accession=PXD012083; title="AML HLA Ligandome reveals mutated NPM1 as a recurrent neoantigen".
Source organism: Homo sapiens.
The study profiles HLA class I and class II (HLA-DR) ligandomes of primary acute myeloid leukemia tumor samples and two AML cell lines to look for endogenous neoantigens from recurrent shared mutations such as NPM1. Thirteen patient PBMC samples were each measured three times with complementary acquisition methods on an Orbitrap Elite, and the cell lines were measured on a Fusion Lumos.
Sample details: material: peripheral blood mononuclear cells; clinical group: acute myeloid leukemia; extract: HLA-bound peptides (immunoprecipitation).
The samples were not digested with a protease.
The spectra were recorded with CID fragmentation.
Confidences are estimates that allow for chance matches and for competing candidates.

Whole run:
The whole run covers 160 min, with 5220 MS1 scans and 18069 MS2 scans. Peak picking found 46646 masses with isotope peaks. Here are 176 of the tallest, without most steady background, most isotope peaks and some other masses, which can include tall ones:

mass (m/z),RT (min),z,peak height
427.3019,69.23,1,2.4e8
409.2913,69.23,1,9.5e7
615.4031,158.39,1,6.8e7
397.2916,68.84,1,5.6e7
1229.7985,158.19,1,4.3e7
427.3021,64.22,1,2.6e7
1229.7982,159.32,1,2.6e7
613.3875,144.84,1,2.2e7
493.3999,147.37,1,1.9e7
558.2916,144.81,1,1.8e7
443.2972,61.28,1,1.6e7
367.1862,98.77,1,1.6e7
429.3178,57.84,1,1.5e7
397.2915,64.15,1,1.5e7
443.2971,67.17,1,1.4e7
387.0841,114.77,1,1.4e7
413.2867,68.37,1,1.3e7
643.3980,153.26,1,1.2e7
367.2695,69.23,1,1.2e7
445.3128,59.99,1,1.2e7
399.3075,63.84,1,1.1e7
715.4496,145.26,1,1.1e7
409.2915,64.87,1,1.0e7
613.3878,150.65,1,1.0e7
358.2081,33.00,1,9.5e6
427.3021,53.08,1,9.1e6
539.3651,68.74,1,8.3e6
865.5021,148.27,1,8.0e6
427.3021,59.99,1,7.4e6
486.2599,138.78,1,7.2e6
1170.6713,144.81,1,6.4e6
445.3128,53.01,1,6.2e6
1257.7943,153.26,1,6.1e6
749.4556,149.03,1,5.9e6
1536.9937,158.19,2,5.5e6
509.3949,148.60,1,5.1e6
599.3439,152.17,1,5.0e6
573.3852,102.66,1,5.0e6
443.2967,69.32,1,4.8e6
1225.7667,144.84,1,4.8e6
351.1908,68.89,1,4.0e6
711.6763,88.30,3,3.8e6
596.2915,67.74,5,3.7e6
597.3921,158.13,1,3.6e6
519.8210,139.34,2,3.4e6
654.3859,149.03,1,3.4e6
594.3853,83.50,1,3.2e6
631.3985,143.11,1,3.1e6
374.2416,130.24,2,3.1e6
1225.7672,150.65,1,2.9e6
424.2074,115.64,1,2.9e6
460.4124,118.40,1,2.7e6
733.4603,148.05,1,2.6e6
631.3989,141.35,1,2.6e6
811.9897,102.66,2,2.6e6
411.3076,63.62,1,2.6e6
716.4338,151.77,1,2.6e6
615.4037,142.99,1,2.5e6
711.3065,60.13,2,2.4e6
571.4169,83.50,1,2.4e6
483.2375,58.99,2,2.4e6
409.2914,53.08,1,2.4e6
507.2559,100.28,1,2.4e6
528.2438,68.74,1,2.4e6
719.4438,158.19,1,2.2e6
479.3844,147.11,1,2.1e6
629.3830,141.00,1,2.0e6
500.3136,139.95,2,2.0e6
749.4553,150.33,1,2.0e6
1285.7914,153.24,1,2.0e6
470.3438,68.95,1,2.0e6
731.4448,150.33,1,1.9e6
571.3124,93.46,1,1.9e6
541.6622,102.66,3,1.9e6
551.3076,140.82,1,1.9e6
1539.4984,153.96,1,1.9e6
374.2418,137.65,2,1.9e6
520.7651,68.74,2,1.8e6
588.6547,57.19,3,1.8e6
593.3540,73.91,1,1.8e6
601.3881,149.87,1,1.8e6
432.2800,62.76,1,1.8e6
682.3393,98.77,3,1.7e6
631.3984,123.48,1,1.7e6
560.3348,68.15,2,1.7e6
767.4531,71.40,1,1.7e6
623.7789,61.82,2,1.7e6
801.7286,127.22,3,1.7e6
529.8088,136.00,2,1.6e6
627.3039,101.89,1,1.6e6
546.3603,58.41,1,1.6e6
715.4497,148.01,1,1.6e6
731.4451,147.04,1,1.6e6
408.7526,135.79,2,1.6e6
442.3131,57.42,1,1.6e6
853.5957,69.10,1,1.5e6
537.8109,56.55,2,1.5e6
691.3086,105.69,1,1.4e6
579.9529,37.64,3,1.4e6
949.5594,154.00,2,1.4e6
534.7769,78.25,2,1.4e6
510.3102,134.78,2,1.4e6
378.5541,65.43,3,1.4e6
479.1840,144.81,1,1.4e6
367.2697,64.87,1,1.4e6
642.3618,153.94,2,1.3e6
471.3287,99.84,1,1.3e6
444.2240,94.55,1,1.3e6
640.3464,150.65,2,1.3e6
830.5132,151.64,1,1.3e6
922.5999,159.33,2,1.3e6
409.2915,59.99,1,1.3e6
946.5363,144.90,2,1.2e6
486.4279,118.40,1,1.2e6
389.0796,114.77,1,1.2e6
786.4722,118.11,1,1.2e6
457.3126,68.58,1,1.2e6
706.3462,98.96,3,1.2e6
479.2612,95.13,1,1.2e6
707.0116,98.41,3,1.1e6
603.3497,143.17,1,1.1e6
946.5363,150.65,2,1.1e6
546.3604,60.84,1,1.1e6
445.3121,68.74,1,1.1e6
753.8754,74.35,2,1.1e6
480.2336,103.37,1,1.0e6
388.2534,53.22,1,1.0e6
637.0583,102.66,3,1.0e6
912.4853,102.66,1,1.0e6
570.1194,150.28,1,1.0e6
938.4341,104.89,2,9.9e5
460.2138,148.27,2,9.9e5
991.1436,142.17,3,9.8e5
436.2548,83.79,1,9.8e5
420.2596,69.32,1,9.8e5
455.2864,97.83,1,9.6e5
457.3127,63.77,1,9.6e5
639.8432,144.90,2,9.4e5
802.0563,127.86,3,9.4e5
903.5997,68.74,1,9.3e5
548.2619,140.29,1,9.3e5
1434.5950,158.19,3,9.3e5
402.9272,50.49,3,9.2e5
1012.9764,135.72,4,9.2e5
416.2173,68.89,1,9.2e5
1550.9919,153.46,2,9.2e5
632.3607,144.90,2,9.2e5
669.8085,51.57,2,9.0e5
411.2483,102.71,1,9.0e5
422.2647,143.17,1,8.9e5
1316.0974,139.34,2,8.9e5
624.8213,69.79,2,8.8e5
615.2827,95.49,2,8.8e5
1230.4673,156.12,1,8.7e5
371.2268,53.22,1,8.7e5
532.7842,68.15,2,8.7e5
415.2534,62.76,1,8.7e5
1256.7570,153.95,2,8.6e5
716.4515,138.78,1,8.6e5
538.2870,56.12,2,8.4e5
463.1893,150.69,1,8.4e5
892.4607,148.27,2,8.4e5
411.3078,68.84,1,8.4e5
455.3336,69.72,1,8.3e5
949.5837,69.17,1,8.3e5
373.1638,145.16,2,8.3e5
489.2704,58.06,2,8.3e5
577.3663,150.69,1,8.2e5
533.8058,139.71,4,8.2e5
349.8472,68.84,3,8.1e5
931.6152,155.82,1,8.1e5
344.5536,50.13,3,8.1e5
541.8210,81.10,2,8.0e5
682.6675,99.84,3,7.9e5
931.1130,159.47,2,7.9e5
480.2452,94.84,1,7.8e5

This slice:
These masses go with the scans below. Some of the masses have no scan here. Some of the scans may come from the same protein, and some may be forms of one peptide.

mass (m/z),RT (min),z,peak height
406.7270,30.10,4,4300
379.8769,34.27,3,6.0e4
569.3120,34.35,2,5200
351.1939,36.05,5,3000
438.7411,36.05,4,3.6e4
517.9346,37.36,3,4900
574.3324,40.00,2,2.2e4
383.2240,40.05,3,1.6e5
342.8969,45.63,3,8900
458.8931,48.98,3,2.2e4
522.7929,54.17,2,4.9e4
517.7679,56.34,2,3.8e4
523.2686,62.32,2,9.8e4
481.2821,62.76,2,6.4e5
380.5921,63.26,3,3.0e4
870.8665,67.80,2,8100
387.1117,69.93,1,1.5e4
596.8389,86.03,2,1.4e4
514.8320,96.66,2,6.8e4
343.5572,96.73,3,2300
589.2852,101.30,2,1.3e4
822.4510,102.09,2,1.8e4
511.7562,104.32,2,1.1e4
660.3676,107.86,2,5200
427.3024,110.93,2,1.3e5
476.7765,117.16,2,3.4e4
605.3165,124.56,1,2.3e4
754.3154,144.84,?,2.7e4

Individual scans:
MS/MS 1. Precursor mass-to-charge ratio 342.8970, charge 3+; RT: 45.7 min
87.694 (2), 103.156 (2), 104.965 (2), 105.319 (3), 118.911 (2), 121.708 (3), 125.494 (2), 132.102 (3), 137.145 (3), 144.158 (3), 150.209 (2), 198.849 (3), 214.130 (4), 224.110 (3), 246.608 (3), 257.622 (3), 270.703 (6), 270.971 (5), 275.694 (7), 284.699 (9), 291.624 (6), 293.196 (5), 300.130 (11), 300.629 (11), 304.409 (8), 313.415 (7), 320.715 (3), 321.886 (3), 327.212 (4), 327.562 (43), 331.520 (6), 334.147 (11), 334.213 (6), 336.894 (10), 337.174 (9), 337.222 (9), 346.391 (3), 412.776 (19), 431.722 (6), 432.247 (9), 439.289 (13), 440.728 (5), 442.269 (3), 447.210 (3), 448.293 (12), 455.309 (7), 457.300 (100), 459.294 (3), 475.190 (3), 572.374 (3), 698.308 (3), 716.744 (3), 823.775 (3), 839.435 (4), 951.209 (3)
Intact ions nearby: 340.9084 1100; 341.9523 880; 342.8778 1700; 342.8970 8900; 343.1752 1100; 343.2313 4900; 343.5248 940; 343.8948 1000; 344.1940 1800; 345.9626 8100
Sequences that fit:
1) GRIKLQKAL: 0.99
From: Protein AATF (AATF, Q9NY61)
Fragment ions: 132.102 y1, 214.130 b2, 275.694 b5-H2O++, 284.699 b5++, 327.212 b3, 336.894 precursor-H2O+++, 337.222 precursor-NH3+++, 412.776 b7++, 439.289 b8-H2O++, 442.269 y4-NH3, 448.293 b8++, 455.309 b4, 459.294 y4, 572.374 y5

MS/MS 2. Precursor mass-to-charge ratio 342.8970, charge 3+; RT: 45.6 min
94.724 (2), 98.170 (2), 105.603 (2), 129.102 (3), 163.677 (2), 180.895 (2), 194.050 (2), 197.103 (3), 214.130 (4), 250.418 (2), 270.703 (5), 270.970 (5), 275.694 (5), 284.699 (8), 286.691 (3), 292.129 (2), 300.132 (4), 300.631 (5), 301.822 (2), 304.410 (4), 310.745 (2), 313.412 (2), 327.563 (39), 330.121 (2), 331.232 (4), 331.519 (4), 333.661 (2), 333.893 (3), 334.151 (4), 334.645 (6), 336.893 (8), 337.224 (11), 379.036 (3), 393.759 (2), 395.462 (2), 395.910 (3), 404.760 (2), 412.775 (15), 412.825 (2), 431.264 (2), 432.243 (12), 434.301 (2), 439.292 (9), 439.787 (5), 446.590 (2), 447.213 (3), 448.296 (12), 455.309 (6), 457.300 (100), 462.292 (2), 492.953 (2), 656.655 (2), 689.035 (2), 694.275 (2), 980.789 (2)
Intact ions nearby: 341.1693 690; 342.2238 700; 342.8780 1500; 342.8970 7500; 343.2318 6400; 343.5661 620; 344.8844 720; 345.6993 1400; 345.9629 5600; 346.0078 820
Same precursor as scan 1 and at about the same time. Shared peaks include scan 1's b2, b4, b5++, b7++ and b8++.
Sequences that fit:
1) GRIKLQKAL: 0.99
From: Protein AATF (AATF, Q9NY61)
Fragment ions: 197.103 b2-NH3, 214.130 b2, 275.694 b5-H2O++, 284.699 b5++, 286.691 y5++, 331.232 y3, 336.893 precursor-H2O+++, 337.224 precursor-NH3+++, 412.775 b7++, 439.292 b8-H2O++, 448.296 b8++, 455.309 b4

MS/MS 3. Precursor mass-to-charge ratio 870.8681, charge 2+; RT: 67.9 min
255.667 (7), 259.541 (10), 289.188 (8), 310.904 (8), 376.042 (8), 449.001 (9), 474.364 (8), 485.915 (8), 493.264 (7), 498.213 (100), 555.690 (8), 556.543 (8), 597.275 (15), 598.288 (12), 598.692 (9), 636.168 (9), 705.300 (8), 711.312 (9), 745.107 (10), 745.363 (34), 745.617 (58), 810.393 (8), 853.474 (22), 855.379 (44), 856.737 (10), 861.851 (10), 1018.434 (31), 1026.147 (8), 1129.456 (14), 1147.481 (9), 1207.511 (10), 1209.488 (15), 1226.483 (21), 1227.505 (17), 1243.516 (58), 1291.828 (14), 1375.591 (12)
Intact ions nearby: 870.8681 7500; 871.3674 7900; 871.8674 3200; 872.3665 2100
Sequences that fit:
1) YDSTQQYGSNVPNMH: 0.90
From: Probable ATP-dependent RNA helicase DDX5 (DDX5, P17844)
Fragment ions: 498.213 y4, 597.275 y5, 711.312 y6, 855.379 y8, 861.851 precursor-H2O++, 1018.434 y9, 1129.456 y10-NH3, 1226.483 b11-NH3, 1243.516 b11, 1375.591 y12

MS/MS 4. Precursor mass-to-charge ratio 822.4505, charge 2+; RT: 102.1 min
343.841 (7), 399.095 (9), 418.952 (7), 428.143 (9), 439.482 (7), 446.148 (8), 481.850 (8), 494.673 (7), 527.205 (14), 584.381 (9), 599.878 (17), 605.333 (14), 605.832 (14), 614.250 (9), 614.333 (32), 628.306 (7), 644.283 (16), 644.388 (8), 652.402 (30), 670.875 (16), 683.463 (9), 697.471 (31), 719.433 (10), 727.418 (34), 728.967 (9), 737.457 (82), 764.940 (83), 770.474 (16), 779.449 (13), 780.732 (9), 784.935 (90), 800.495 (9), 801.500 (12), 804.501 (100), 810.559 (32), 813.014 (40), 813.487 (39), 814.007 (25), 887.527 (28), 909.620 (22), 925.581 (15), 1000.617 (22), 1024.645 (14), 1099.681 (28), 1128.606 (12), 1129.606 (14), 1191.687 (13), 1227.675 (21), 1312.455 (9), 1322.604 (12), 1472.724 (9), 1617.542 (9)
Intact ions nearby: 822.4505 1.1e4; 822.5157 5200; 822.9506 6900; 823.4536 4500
Sequences that fit:
1) DGSGEVVLSRKVLLDG: 0.99
From: Complement C3 (C3, P01024)
Fragment ions: 428.143 b5-H2O, 446.148 b5, 527.205 b6-H2O, 599.878 y11++, 605.333 b12-H2O++, 605.832 b12-NH3++, 614.333 b12++, 644.283 b7, 644.388 y6, 670.875 b13++, 727.418 b14++, 764.940 y15++, 784.935 b15++, 800.495 y7, 887.527 y8, 1000.617 y9, 1099.681 y10, 1128.606 b11, 1129.606 b11 isotope, 1227.675 b12

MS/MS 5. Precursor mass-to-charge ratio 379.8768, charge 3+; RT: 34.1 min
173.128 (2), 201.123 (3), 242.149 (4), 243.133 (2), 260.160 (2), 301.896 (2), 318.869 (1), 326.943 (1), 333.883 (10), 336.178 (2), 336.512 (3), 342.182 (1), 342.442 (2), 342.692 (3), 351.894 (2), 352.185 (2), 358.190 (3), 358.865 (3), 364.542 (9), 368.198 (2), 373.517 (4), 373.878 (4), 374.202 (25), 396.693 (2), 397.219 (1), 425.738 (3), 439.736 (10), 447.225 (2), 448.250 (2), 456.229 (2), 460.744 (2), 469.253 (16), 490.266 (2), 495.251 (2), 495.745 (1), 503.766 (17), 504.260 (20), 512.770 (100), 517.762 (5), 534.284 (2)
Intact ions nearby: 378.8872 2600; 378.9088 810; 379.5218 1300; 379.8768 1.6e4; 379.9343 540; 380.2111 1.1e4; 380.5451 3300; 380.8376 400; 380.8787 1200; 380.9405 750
Sequences that fit:
1) ISKQFHHQL: 0.99
From: Eukaryotic translation initiation factor 3 subunit C-like protein (EIF3CL, B5ME19) (or a close relative)
Fragment ions: 173.128 a2, 201.123 b2, 242.149 y2-H2O, 243.133 y2-NH3, 260.160 y2, 342.182 y8+++, 374.202 precursor-NH3+++, 396.693 y6-NH3++, 397.219 y3, 439.736 b7++, 460.744 y7-NH3++, 469.253 y7++, 495.251 b8-NH3++, 503.766 b8++, 504.260 y8-NH3++, 512.770 y8++

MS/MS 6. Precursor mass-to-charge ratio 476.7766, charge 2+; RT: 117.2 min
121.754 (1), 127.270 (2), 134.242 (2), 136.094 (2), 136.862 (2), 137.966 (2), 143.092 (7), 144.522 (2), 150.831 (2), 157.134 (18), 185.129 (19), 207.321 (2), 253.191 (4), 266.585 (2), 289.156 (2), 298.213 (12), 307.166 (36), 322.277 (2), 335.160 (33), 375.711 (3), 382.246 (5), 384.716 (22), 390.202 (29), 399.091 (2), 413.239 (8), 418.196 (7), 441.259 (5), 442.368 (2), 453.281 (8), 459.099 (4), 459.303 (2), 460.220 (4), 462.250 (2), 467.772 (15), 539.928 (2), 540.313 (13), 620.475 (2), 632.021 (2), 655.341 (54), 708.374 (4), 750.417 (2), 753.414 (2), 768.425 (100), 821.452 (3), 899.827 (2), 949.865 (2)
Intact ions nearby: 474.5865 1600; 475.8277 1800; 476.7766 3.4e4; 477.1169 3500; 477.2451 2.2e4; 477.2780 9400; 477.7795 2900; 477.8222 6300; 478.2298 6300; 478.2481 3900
Sequences that fit:
1) ALLDSAHLL: 0.99
From: AP-3 complex subunit delta-1 (AP3D1, O14617)
Fragment ions: 157.134 a2, 185.129 b2, 298.213 b3, 375.711 y7-H2O++, 382.246 y3, 384.716 y7++, 413.239 b4, 441.259 y8++, 453.281 y4, 467.772 precursor-H2O++, 540.313 y5, 655.341 y6, 708.374 b7, 750.417 y7-H2O, 768.425 y7, 821.452 b8

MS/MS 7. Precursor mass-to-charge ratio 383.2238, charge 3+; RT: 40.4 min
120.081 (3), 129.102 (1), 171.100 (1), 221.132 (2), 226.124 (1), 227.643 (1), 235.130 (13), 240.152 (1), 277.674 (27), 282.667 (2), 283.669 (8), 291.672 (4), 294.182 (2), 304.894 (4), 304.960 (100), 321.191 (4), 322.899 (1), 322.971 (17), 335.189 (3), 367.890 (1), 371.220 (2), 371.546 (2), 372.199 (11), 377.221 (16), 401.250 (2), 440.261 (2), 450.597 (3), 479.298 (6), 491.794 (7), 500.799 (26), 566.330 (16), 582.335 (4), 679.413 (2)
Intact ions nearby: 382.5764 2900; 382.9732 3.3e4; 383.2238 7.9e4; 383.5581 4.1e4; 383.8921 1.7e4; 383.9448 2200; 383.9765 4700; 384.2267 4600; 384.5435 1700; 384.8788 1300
Sequences that fit:
1) SRAGPLSGKKF: 0.99
From: Probable ATP-dependent RNA helicase DDX5 (DDX5, P17844)
Fragment ions: 120.081 immonium F, 226.124 b5-H2O++, 235.130 b5++, 240.152 y4++, 282.667 b6-H2O++, 283.669 y5++, 291.672 b6++, 294.182 y2, 335.189 b7++, 372.199 b4, 377.221 precursor-H2O+++, 401.250 SGKK internal, 479.298 y4, 491.794 b10++, 566.330 y5, 582.335 b6, 679.413 y6

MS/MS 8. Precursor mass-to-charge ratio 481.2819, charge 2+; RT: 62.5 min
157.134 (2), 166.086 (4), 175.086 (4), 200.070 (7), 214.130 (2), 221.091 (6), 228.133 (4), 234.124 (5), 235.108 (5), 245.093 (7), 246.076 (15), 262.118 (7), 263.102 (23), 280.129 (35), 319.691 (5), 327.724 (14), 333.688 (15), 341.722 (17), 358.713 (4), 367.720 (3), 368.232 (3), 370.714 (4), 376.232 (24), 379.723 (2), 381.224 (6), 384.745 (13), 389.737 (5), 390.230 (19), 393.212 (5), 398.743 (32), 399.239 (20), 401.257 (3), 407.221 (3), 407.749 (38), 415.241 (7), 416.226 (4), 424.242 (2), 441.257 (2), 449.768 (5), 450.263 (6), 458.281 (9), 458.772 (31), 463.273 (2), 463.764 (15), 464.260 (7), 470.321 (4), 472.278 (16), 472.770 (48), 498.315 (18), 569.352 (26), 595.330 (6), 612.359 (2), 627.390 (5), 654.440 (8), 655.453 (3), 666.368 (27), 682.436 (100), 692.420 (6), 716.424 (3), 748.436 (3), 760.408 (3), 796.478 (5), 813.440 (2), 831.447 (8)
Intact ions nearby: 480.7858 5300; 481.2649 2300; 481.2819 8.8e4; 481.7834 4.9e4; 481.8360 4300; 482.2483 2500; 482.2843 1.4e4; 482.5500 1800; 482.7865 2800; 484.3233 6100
Sequences that fit:
1) GRKGVAINF: 0.99
From: Eukaryotic initiation factor 4A-III (EIF4A3, P38919) (or a close relative)
Fragment ions: 166.086 y1, 214.130 b2, 228.133 IN internal, 262.118 y2-H2O, 263.102 y2-NH3, 280.129 y2, 341.722 b7++, 389.737 b8-H2O++, 390.230 b8-NH3++, 393.212 y3, 398.743 b8++, 470.321 a5, 472.278 precursor-H2O++, 472.770 precursor-NH3++, 498.315 b5, 569.352 b6, 654.440 a7, 682.436 b7, 748.436 y7, 796.478 b8

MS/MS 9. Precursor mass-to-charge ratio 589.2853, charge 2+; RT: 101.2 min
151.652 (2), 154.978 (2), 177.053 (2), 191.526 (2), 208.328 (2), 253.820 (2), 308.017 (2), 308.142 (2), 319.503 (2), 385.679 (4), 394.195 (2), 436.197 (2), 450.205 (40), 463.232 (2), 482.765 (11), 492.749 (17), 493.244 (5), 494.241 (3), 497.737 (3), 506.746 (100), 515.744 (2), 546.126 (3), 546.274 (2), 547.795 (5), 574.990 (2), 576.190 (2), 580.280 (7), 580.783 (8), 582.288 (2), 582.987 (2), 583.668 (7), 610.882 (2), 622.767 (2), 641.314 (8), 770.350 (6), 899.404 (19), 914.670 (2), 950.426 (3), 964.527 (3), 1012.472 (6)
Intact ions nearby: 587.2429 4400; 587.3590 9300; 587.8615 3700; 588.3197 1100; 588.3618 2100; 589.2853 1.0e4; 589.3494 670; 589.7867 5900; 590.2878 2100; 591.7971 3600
Sequences that fit:
1) ARHEFEELF: 0.99
From: Ubiquitin-like modifier-activating enzyme 7 (UBA7, P41226)
Fragment ions: 385.679 b6++, 450.205 b7++, 494.241 b4, 497.737 b8-H2O++, 506.746 b8++, 580.280 precursor-H2O++, 580.783 precursor-NH3++, 641.314 b5, 770.350 b6, 899.404 b7, 950.426 y7, 1012.472 b8

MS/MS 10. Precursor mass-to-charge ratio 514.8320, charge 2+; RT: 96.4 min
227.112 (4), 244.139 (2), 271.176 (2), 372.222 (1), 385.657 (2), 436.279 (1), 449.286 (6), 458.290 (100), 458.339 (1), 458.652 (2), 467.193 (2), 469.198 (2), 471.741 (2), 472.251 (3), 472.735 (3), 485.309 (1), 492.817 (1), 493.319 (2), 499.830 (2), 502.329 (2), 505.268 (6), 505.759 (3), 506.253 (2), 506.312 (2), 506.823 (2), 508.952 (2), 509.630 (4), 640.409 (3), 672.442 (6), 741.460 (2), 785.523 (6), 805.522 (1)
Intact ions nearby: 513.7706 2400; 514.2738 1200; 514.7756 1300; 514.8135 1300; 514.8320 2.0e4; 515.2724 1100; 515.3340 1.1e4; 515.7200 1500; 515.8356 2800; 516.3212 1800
Sequences that fit:
1) SRIGLLTRI: 0.99
From: DNA replication licensing factor MCM6 (MCM6, Q14566)
Fragment ions: 227.112 b2-NH3, 244.139 b2, 271.176 y2-NH3, 372.222 y3-NH3, 449.286 b8++, 485.309 y4-NH3, 502.329 y4, 506.312 precursor-NH3++, 640.409 b6, 672.442 y6, 741.460 b7, 785.523 y7

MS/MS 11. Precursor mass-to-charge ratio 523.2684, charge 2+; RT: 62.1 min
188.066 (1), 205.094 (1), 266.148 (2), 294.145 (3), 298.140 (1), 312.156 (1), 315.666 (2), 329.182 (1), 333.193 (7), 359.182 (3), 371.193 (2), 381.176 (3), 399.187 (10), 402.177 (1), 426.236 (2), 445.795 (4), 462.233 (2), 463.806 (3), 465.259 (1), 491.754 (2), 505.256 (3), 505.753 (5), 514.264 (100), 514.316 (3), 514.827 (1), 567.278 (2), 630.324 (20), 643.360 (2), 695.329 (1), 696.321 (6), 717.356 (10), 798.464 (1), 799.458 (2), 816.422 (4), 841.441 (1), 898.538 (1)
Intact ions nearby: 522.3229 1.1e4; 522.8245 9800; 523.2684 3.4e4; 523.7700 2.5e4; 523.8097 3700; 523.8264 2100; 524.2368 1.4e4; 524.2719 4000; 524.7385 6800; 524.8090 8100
Sequences that fit:
1) QTVSPAEKW: 0.99
From: Fascin (FSCN1, Q16658)
Fragment ions: 298.140 PAE internal, 312.156 b3-NH3, 315.666 y5++, 329.182 b3, 333.193 y2, 359.182 y6++, 399.187 b4-NH3, 426.236 PAEK internal, 462.233 y3, 514.264 precursor-H2O++, 567.278 b6-NH3, 630.324 y5, 695.329 b7-H2O, 696.321 b7-NH3, 717.356 y6, 816.422 y7, 841.441 b8

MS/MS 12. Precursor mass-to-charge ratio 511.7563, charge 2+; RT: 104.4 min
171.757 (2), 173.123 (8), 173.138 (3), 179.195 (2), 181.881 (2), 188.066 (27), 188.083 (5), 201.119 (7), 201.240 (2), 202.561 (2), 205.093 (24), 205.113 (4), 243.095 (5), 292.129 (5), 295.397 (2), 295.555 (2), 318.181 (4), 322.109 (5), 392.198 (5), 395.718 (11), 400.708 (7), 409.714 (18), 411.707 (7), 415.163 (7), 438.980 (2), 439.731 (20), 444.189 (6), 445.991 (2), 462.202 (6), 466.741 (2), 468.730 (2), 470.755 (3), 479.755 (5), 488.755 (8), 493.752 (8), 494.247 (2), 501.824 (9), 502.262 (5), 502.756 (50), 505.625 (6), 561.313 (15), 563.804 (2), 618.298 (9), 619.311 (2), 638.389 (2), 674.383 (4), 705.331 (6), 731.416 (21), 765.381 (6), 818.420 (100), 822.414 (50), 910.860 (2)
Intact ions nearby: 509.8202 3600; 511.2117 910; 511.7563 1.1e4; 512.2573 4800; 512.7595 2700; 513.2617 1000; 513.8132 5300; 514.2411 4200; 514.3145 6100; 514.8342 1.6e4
Sequences that fit:
1) GSM[Oxidation]GLRSLW: 0.99
From: Protein CNPPD1 (CNPPD1, Q9BV87)
Fragment ions: 205.093 y1, 318.181 y2, 400.708 b8-H2O++, 409.714 b8++, 439.731 y7++, 444.189 b5-H2O, 462.202 b5, 479.755 precursor-CH4SO++, 502.756 precursor-H2O++, 561.313 y4, 618.298 b6, 705.331 b7, 731.416 y6, 818.420 b8

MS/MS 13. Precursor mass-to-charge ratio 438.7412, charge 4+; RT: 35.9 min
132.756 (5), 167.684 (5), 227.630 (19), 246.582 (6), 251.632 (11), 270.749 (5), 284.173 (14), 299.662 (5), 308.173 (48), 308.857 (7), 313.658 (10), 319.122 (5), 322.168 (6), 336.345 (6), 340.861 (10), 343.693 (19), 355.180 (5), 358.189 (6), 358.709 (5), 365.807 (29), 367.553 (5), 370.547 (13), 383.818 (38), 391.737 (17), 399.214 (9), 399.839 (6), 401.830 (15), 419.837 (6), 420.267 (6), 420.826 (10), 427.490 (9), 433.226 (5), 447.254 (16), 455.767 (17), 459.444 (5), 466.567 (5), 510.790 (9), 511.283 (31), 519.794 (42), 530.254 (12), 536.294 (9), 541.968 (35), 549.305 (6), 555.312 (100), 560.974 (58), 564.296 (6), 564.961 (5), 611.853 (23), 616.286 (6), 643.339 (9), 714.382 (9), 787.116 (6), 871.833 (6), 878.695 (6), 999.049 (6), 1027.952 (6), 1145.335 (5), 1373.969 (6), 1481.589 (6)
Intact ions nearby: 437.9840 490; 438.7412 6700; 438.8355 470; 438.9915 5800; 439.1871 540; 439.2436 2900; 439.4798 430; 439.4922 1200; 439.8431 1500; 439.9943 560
Sequences that fit:
1) AGNRMLAQQAVKRTAH: 0.99
From: Dolichyl-diphosphooligosaccharide--protein glycosyltransferase subunit 2 (RPN2, P04844)
Fragment ions: 313.658 b6-NH3++, 322.168 b6++, 370.547 y10+++, 391.737 y7++, 399.214 b4, 447.254 y8-NH3++, 455.767 y8++, 510.790 y9-H2O++, 511.283 y9-NH3++, 519.794 y9++, 530.254 b5, 541.968 y14+++, 555.312 y10++, 560.974 y15+++, 611.853 y11++, 643.339 b6, 714.382 b7

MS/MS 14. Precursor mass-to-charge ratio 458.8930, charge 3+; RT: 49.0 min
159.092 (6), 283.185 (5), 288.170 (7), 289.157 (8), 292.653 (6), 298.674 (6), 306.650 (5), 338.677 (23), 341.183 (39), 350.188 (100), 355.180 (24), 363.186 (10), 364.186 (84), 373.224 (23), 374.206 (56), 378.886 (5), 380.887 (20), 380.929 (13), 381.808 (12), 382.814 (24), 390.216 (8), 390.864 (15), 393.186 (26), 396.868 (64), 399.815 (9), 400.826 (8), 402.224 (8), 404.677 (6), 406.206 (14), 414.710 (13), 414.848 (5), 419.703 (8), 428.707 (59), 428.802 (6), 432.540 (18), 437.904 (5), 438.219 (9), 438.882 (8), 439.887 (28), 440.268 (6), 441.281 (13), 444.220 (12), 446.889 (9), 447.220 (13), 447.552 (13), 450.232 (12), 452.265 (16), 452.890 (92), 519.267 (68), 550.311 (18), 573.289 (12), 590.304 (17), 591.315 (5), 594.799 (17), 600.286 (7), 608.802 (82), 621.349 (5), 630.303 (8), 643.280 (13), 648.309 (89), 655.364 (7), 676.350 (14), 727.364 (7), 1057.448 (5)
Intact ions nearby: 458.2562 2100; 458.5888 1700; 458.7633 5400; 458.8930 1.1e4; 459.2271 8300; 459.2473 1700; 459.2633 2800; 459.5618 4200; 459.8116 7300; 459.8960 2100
Sequences that fit:
1) GTARFGHEGRTW: 0.90
From: cAMP-dependent protein kinase type II-beta regulatory subunit (PRKAR2B, P31323)
Fragment ions: 159.092 immonium W, 355.180 b7-H2O++, 364.186 b7++, 393.186 y6++, 406.206 y10+++, 419.703 b8-H2O++, 428.707 b8++, 439.887 y11+++, 444.220 EGRT internal, 452.890 precursor-H2O+++, 519.267 y4, 573.289 y9++, 590.304 b6, 600.286 y10-NH3++, 608.802 y10++, 630.303 y5-H2O, 648.309 y5, 727.364 b7

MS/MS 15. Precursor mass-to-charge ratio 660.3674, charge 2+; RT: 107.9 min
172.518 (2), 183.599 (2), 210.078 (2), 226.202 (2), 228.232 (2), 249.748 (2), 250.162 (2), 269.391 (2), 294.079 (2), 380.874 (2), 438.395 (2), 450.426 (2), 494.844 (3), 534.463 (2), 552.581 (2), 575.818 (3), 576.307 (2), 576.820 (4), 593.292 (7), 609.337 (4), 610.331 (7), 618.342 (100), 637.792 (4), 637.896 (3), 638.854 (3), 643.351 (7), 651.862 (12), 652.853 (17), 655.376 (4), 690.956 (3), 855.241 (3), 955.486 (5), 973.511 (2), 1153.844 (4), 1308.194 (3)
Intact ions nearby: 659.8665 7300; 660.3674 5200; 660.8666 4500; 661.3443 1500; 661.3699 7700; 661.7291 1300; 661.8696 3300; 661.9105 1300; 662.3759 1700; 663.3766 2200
Sequences that fit: not identified

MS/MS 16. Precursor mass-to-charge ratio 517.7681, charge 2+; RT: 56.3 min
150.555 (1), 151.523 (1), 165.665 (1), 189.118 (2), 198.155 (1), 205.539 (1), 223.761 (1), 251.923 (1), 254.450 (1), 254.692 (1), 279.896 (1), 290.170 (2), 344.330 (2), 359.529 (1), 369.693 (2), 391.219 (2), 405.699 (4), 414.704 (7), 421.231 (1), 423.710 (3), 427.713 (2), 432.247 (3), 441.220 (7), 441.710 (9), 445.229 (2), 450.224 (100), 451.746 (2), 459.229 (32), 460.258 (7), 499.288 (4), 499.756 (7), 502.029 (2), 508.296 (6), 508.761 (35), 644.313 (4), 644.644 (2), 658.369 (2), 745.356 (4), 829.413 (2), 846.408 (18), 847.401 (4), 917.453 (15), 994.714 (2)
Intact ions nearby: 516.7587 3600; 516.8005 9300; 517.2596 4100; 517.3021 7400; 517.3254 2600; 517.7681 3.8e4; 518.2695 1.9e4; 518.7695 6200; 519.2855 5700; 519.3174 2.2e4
Sequences that fit:
1) RLMNETTAV: 0.98
From: Heat shock 70 kDa protein 4L (HSPA4L, O95757) (or a close relative)
Fragment ions: 290.170 y3, 391.219 y4, 414.704 b7-H2O++, 423.710 b7++, 450.224 b8-H2O++, 459.229 b8++, 508.761 precursor-H2O++, 644.313 b5, 745.356 b6, 846.408 b7, 917.453 b8

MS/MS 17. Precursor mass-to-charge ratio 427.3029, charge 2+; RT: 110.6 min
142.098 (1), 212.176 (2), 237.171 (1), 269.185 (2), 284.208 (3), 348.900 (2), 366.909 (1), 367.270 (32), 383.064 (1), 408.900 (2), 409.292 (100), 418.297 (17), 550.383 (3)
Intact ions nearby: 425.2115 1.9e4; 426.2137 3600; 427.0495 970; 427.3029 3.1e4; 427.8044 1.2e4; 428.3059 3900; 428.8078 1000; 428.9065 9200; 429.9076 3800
Sequences that fit: none found

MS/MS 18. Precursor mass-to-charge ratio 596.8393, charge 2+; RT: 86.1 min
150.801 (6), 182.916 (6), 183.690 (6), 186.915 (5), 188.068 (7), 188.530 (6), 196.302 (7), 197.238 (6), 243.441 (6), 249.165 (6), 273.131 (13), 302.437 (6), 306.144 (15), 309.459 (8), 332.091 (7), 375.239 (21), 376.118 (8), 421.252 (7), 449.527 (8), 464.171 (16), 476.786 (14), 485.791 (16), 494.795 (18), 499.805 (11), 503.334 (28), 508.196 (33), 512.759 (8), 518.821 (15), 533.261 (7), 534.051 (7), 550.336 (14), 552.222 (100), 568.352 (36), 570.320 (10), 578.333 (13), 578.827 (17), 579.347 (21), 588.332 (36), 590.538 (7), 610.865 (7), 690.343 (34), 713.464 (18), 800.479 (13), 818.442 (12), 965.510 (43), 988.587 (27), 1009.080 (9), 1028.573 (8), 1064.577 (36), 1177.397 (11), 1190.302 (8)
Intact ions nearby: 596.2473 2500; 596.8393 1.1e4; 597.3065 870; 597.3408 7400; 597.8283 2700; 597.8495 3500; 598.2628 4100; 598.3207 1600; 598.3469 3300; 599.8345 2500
Sequences that fit:
1) KVFKPISSTW: 0.99
From: Dual E2 ubiquitin-conjugating enzyme/E3 ubiquitin-protein ligase BIRC6 (BIRC6, Q9NR09)
Fragment ions: 306.144 y2, 375.239 b3, 485.791 b9-H2O++, 494.795 b9++, 503.334 b4, 588.332 precursor-NH3++, 690.343 y6, 713.464 b6, 818.442 y7, 965.510 y8, 988.587 b9, 1064.577 y9

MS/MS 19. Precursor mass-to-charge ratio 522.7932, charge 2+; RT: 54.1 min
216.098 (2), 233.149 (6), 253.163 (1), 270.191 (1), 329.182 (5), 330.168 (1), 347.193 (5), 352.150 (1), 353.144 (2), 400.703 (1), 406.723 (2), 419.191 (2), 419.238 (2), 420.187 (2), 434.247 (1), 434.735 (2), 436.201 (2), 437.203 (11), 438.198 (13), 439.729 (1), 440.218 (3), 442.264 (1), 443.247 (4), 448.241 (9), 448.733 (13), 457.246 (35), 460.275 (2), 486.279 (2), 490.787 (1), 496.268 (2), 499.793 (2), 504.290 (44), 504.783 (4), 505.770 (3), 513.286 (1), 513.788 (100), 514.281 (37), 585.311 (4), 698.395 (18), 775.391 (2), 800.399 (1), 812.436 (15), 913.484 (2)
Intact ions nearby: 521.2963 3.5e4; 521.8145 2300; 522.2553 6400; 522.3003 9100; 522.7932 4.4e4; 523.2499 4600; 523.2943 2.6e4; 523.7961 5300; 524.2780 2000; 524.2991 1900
Sequences that fit:
1) IRSNNINTL: 0.99
From: BBSome complex member BBS2 (BBS2, Q9BXC9)
Fragment ions: 216.098 NT internal, 233.149 y2, 253.163 b2-NH3, 270.191 b2, 329.182 y3-H2O, 330.168 y3-NH3, 347.193 y3, 406.723 b7++, 442.264 y4-H2O, 443.247 y4-NH3, 448.241 b8-H2O++, 448.733 b8-NH3++, 457.246 b8++, 460.275 y4, 513.788 precursor-H2O++, 514.281 precursor-NH3++, 585.311 b5, 698.395 b6, 775.391 y7, 812.436 b7, 913.484 b8

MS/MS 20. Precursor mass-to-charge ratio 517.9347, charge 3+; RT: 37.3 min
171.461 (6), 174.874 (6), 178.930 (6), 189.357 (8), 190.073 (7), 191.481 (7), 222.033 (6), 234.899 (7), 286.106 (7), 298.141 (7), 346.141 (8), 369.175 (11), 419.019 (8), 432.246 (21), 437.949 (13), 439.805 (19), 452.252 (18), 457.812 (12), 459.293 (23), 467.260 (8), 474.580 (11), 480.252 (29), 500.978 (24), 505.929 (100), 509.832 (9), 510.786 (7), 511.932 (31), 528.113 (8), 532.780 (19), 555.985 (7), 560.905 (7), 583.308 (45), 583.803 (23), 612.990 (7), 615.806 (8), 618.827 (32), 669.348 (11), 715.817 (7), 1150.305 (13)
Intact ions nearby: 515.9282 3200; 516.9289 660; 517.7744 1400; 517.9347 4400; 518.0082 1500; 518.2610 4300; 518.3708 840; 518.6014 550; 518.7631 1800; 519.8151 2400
Sequences that fit:
1) [Acetyl]-ATTATMATSGSARKR: 0.90
From: Eukaryotic initiation factor 4A-III (EIF4A3, P38919)
Fragment ions: 298.141 b3-H2O, 369.175 b4-H2O, 467.260 y9++, 480.252 y14+++, 511.932 precursor-H2O+++, 532.780 y10++, 583.308 y11++, 618.827 y12++, 669.348 y13++

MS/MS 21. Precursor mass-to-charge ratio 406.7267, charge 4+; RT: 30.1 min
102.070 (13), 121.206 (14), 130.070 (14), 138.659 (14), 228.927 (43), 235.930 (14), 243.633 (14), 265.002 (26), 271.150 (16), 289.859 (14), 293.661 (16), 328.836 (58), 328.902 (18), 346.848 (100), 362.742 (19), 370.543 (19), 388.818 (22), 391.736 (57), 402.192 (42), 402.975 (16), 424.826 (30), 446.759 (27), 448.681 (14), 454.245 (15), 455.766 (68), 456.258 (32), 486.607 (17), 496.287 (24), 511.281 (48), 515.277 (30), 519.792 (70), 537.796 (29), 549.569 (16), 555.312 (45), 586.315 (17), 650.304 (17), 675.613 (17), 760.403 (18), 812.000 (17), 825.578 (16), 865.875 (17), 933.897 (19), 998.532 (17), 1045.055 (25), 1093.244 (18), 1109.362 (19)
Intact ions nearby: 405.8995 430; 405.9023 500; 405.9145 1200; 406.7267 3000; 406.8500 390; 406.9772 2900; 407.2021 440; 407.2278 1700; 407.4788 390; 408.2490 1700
Against scan 13, this peptide measures about 128.06 Da lighter. The peaks in common include scan 13's y7++, y8++, y9++, y10++ and y10+++. Moved by the same mass: scan 13's b4 to 271.150 (b2 here), b5 to 402.192 (b3 here), b6 to 515.277 (b4 here), b7 to 586.315 (b5 here).
Sequences that fit:
1) NRMLAQQAVKRTAH: 0.90
From: Dolichyl-diphosphooligosaccharide--protein glycosyltransferase subunit 2 (RPN2, P04844)
Fragment ions: 271.150 b2, 293.661 b5++, 370.543 y10+++, 391.736 y7++, 402.192 b3, 446.759 y8-H2O++, 455.766 y8++, 511.281 y9-NH3++, 515.277 b4, 519.792 y9++, 555.312 y10++, 586.315 b5

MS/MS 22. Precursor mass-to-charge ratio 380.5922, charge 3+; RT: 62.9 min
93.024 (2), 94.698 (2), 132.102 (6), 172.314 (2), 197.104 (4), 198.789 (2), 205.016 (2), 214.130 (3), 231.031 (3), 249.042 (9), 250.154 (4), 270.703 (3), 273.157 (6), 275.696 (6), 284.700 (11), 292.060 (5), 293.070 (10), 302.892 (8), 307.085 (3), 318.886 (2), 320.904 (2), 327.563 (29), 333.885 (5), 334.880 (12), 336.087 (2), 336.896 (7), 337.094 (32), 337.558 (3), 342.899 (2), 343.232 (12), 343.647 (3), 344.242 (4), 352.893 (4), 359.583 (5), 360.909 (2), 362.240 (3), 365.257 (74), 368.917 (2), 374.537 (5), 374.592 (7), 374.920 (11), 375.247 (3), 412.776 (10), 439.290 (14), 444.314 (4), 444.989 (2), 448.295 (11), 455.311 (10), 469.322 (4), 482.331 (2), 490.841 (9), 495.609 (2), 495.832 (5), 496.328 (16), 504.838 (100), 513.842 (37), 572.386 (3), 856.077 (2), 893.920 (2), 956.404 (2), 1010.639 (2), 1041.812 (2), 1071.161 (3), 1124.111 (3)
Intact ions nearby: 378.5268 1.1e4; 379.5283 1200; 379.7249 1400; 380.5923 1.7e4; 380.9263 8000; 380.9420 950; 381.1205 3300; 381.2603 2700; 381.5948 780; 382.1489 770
Relative to scan 1, the neutral mass is about 113.09 Da heavier. The peaks in common include that scan's b2, b4, b5++, b7++, b8++ and y1.
Sequences that fit:
1) GRIKLQKALL: 0.99
From: Protein AATF (AATF, Q9NY61)
Fragment ions: 132.102 y1, 197.104 b2-NH3, 214.130 b2, 275.696 b5-H2O++, 284.700 b5++, 343.232 y6++, 374.592 precursor-H2O+++, 374.920 precursor-NH3+++, 412.776 b7++, 439.290 b8-H2O++, 444.314 y4, 448.295 b8++, 455.311 b4, 495.832 b9-H2O++, 496.328 b9-NH3++, 504.838 b9++

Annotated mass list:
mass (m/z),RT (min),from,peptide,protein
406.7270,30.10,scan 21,NRMLAQQAVKRTAH,RPN2
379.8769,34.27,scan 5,ISKQFHHQL,EIF3CL (or a close relative)
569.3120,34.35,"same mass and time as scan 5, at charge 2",ISKQFHHQL,EIF3CL (or a close relative)
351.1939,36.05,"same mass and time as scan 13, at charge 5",AGNRMLAQQAVKRTAH,RPN2
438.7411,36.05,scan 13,AGNRMLAQQAVKRTAH,RPN2
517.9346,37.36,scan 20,[Acetyl]-ATTATMATSGSARKR,EIF4A3
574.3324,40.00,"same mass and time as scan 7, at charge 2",SRAGPLSGKKF,DDX5
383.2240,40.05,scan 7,SRAGPLSGKKF,DDX5
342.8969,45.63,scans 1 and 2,GRIKLQKAL,AATF
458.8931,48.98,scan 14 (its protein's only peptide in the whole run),GTARFGHEGRTW,PRKAR2B (rests on one peptide)
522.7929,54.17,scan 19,IRSNNINTL,BBS2
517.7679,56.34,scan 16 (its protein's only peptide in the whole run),RLMNETTAV,HSPA4L (or a close relative) (rests on one peptide)
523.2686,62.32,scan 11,QTVSPAEKW,FSCN1
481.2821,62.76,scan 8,GRKGVAINF,EIF4A3 (or a close relative)
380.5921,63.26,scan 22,GRIKLQKALL,AATF
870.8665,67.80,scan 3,YDSTQQYGSNVPNMH,DDX5
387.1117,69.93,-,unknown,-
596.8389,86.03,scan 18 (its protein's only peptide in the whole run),KVFKPISSTW,BIRC6 (rests on one peptide)
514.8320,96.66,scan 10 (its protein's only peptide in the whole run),SRIGLLTRI,MCM6 (rests on one peptide)
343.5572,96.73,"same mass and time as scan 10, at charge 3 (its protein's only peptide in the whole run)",SRIGLLTRI,MCM6 (rests on one peptide)
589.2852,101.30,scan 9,ARHEFEELF,UBA7
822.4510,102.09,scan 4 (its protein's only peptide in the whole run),DGSGEVVLSRKVLLDG,C3 (rests on one peptide)
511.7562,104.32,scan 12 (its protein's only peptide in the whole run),GSM[Oxidation]GLRSLW,CNPPD1 (rests on one peptide)
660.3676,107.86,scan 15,unknown,-
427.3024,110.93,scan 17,unknown,-
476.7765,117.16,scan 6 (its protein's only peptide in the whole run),ALLDSAHLL,AP3D1 (rests on one peptide)
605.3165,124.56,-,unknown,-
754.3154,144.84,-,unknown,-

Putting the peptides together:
- Scans 1, 2 and 22: 2 peptides of Protein AATF (AATF, Q9NY61). These scans cover residues 240-249 of its 560 residues.
- Scans 3 and 7: 2 peptides of Probable ATP-dependent RNA helicase DDX5 (DDX5, P17844). These scans cover residues 24-34 and 571-585 of its 614 residues.
- Scans 8 and 20: 2 peptides of Eukaryotic initiation factor 4A-III (EIF4A3, P38919). These scans cover residues 2-16 and 372-380 of its 411 residues. 1 of the peptides could also come from a close relative.
- Scans 13 and 21: 2 peptides of Dolichyl-diphosphooligosaccharide--protein glycosyltransferase subunit 2 (RPN2, P04844). These scans cover residues 616-631 of its 631 residues.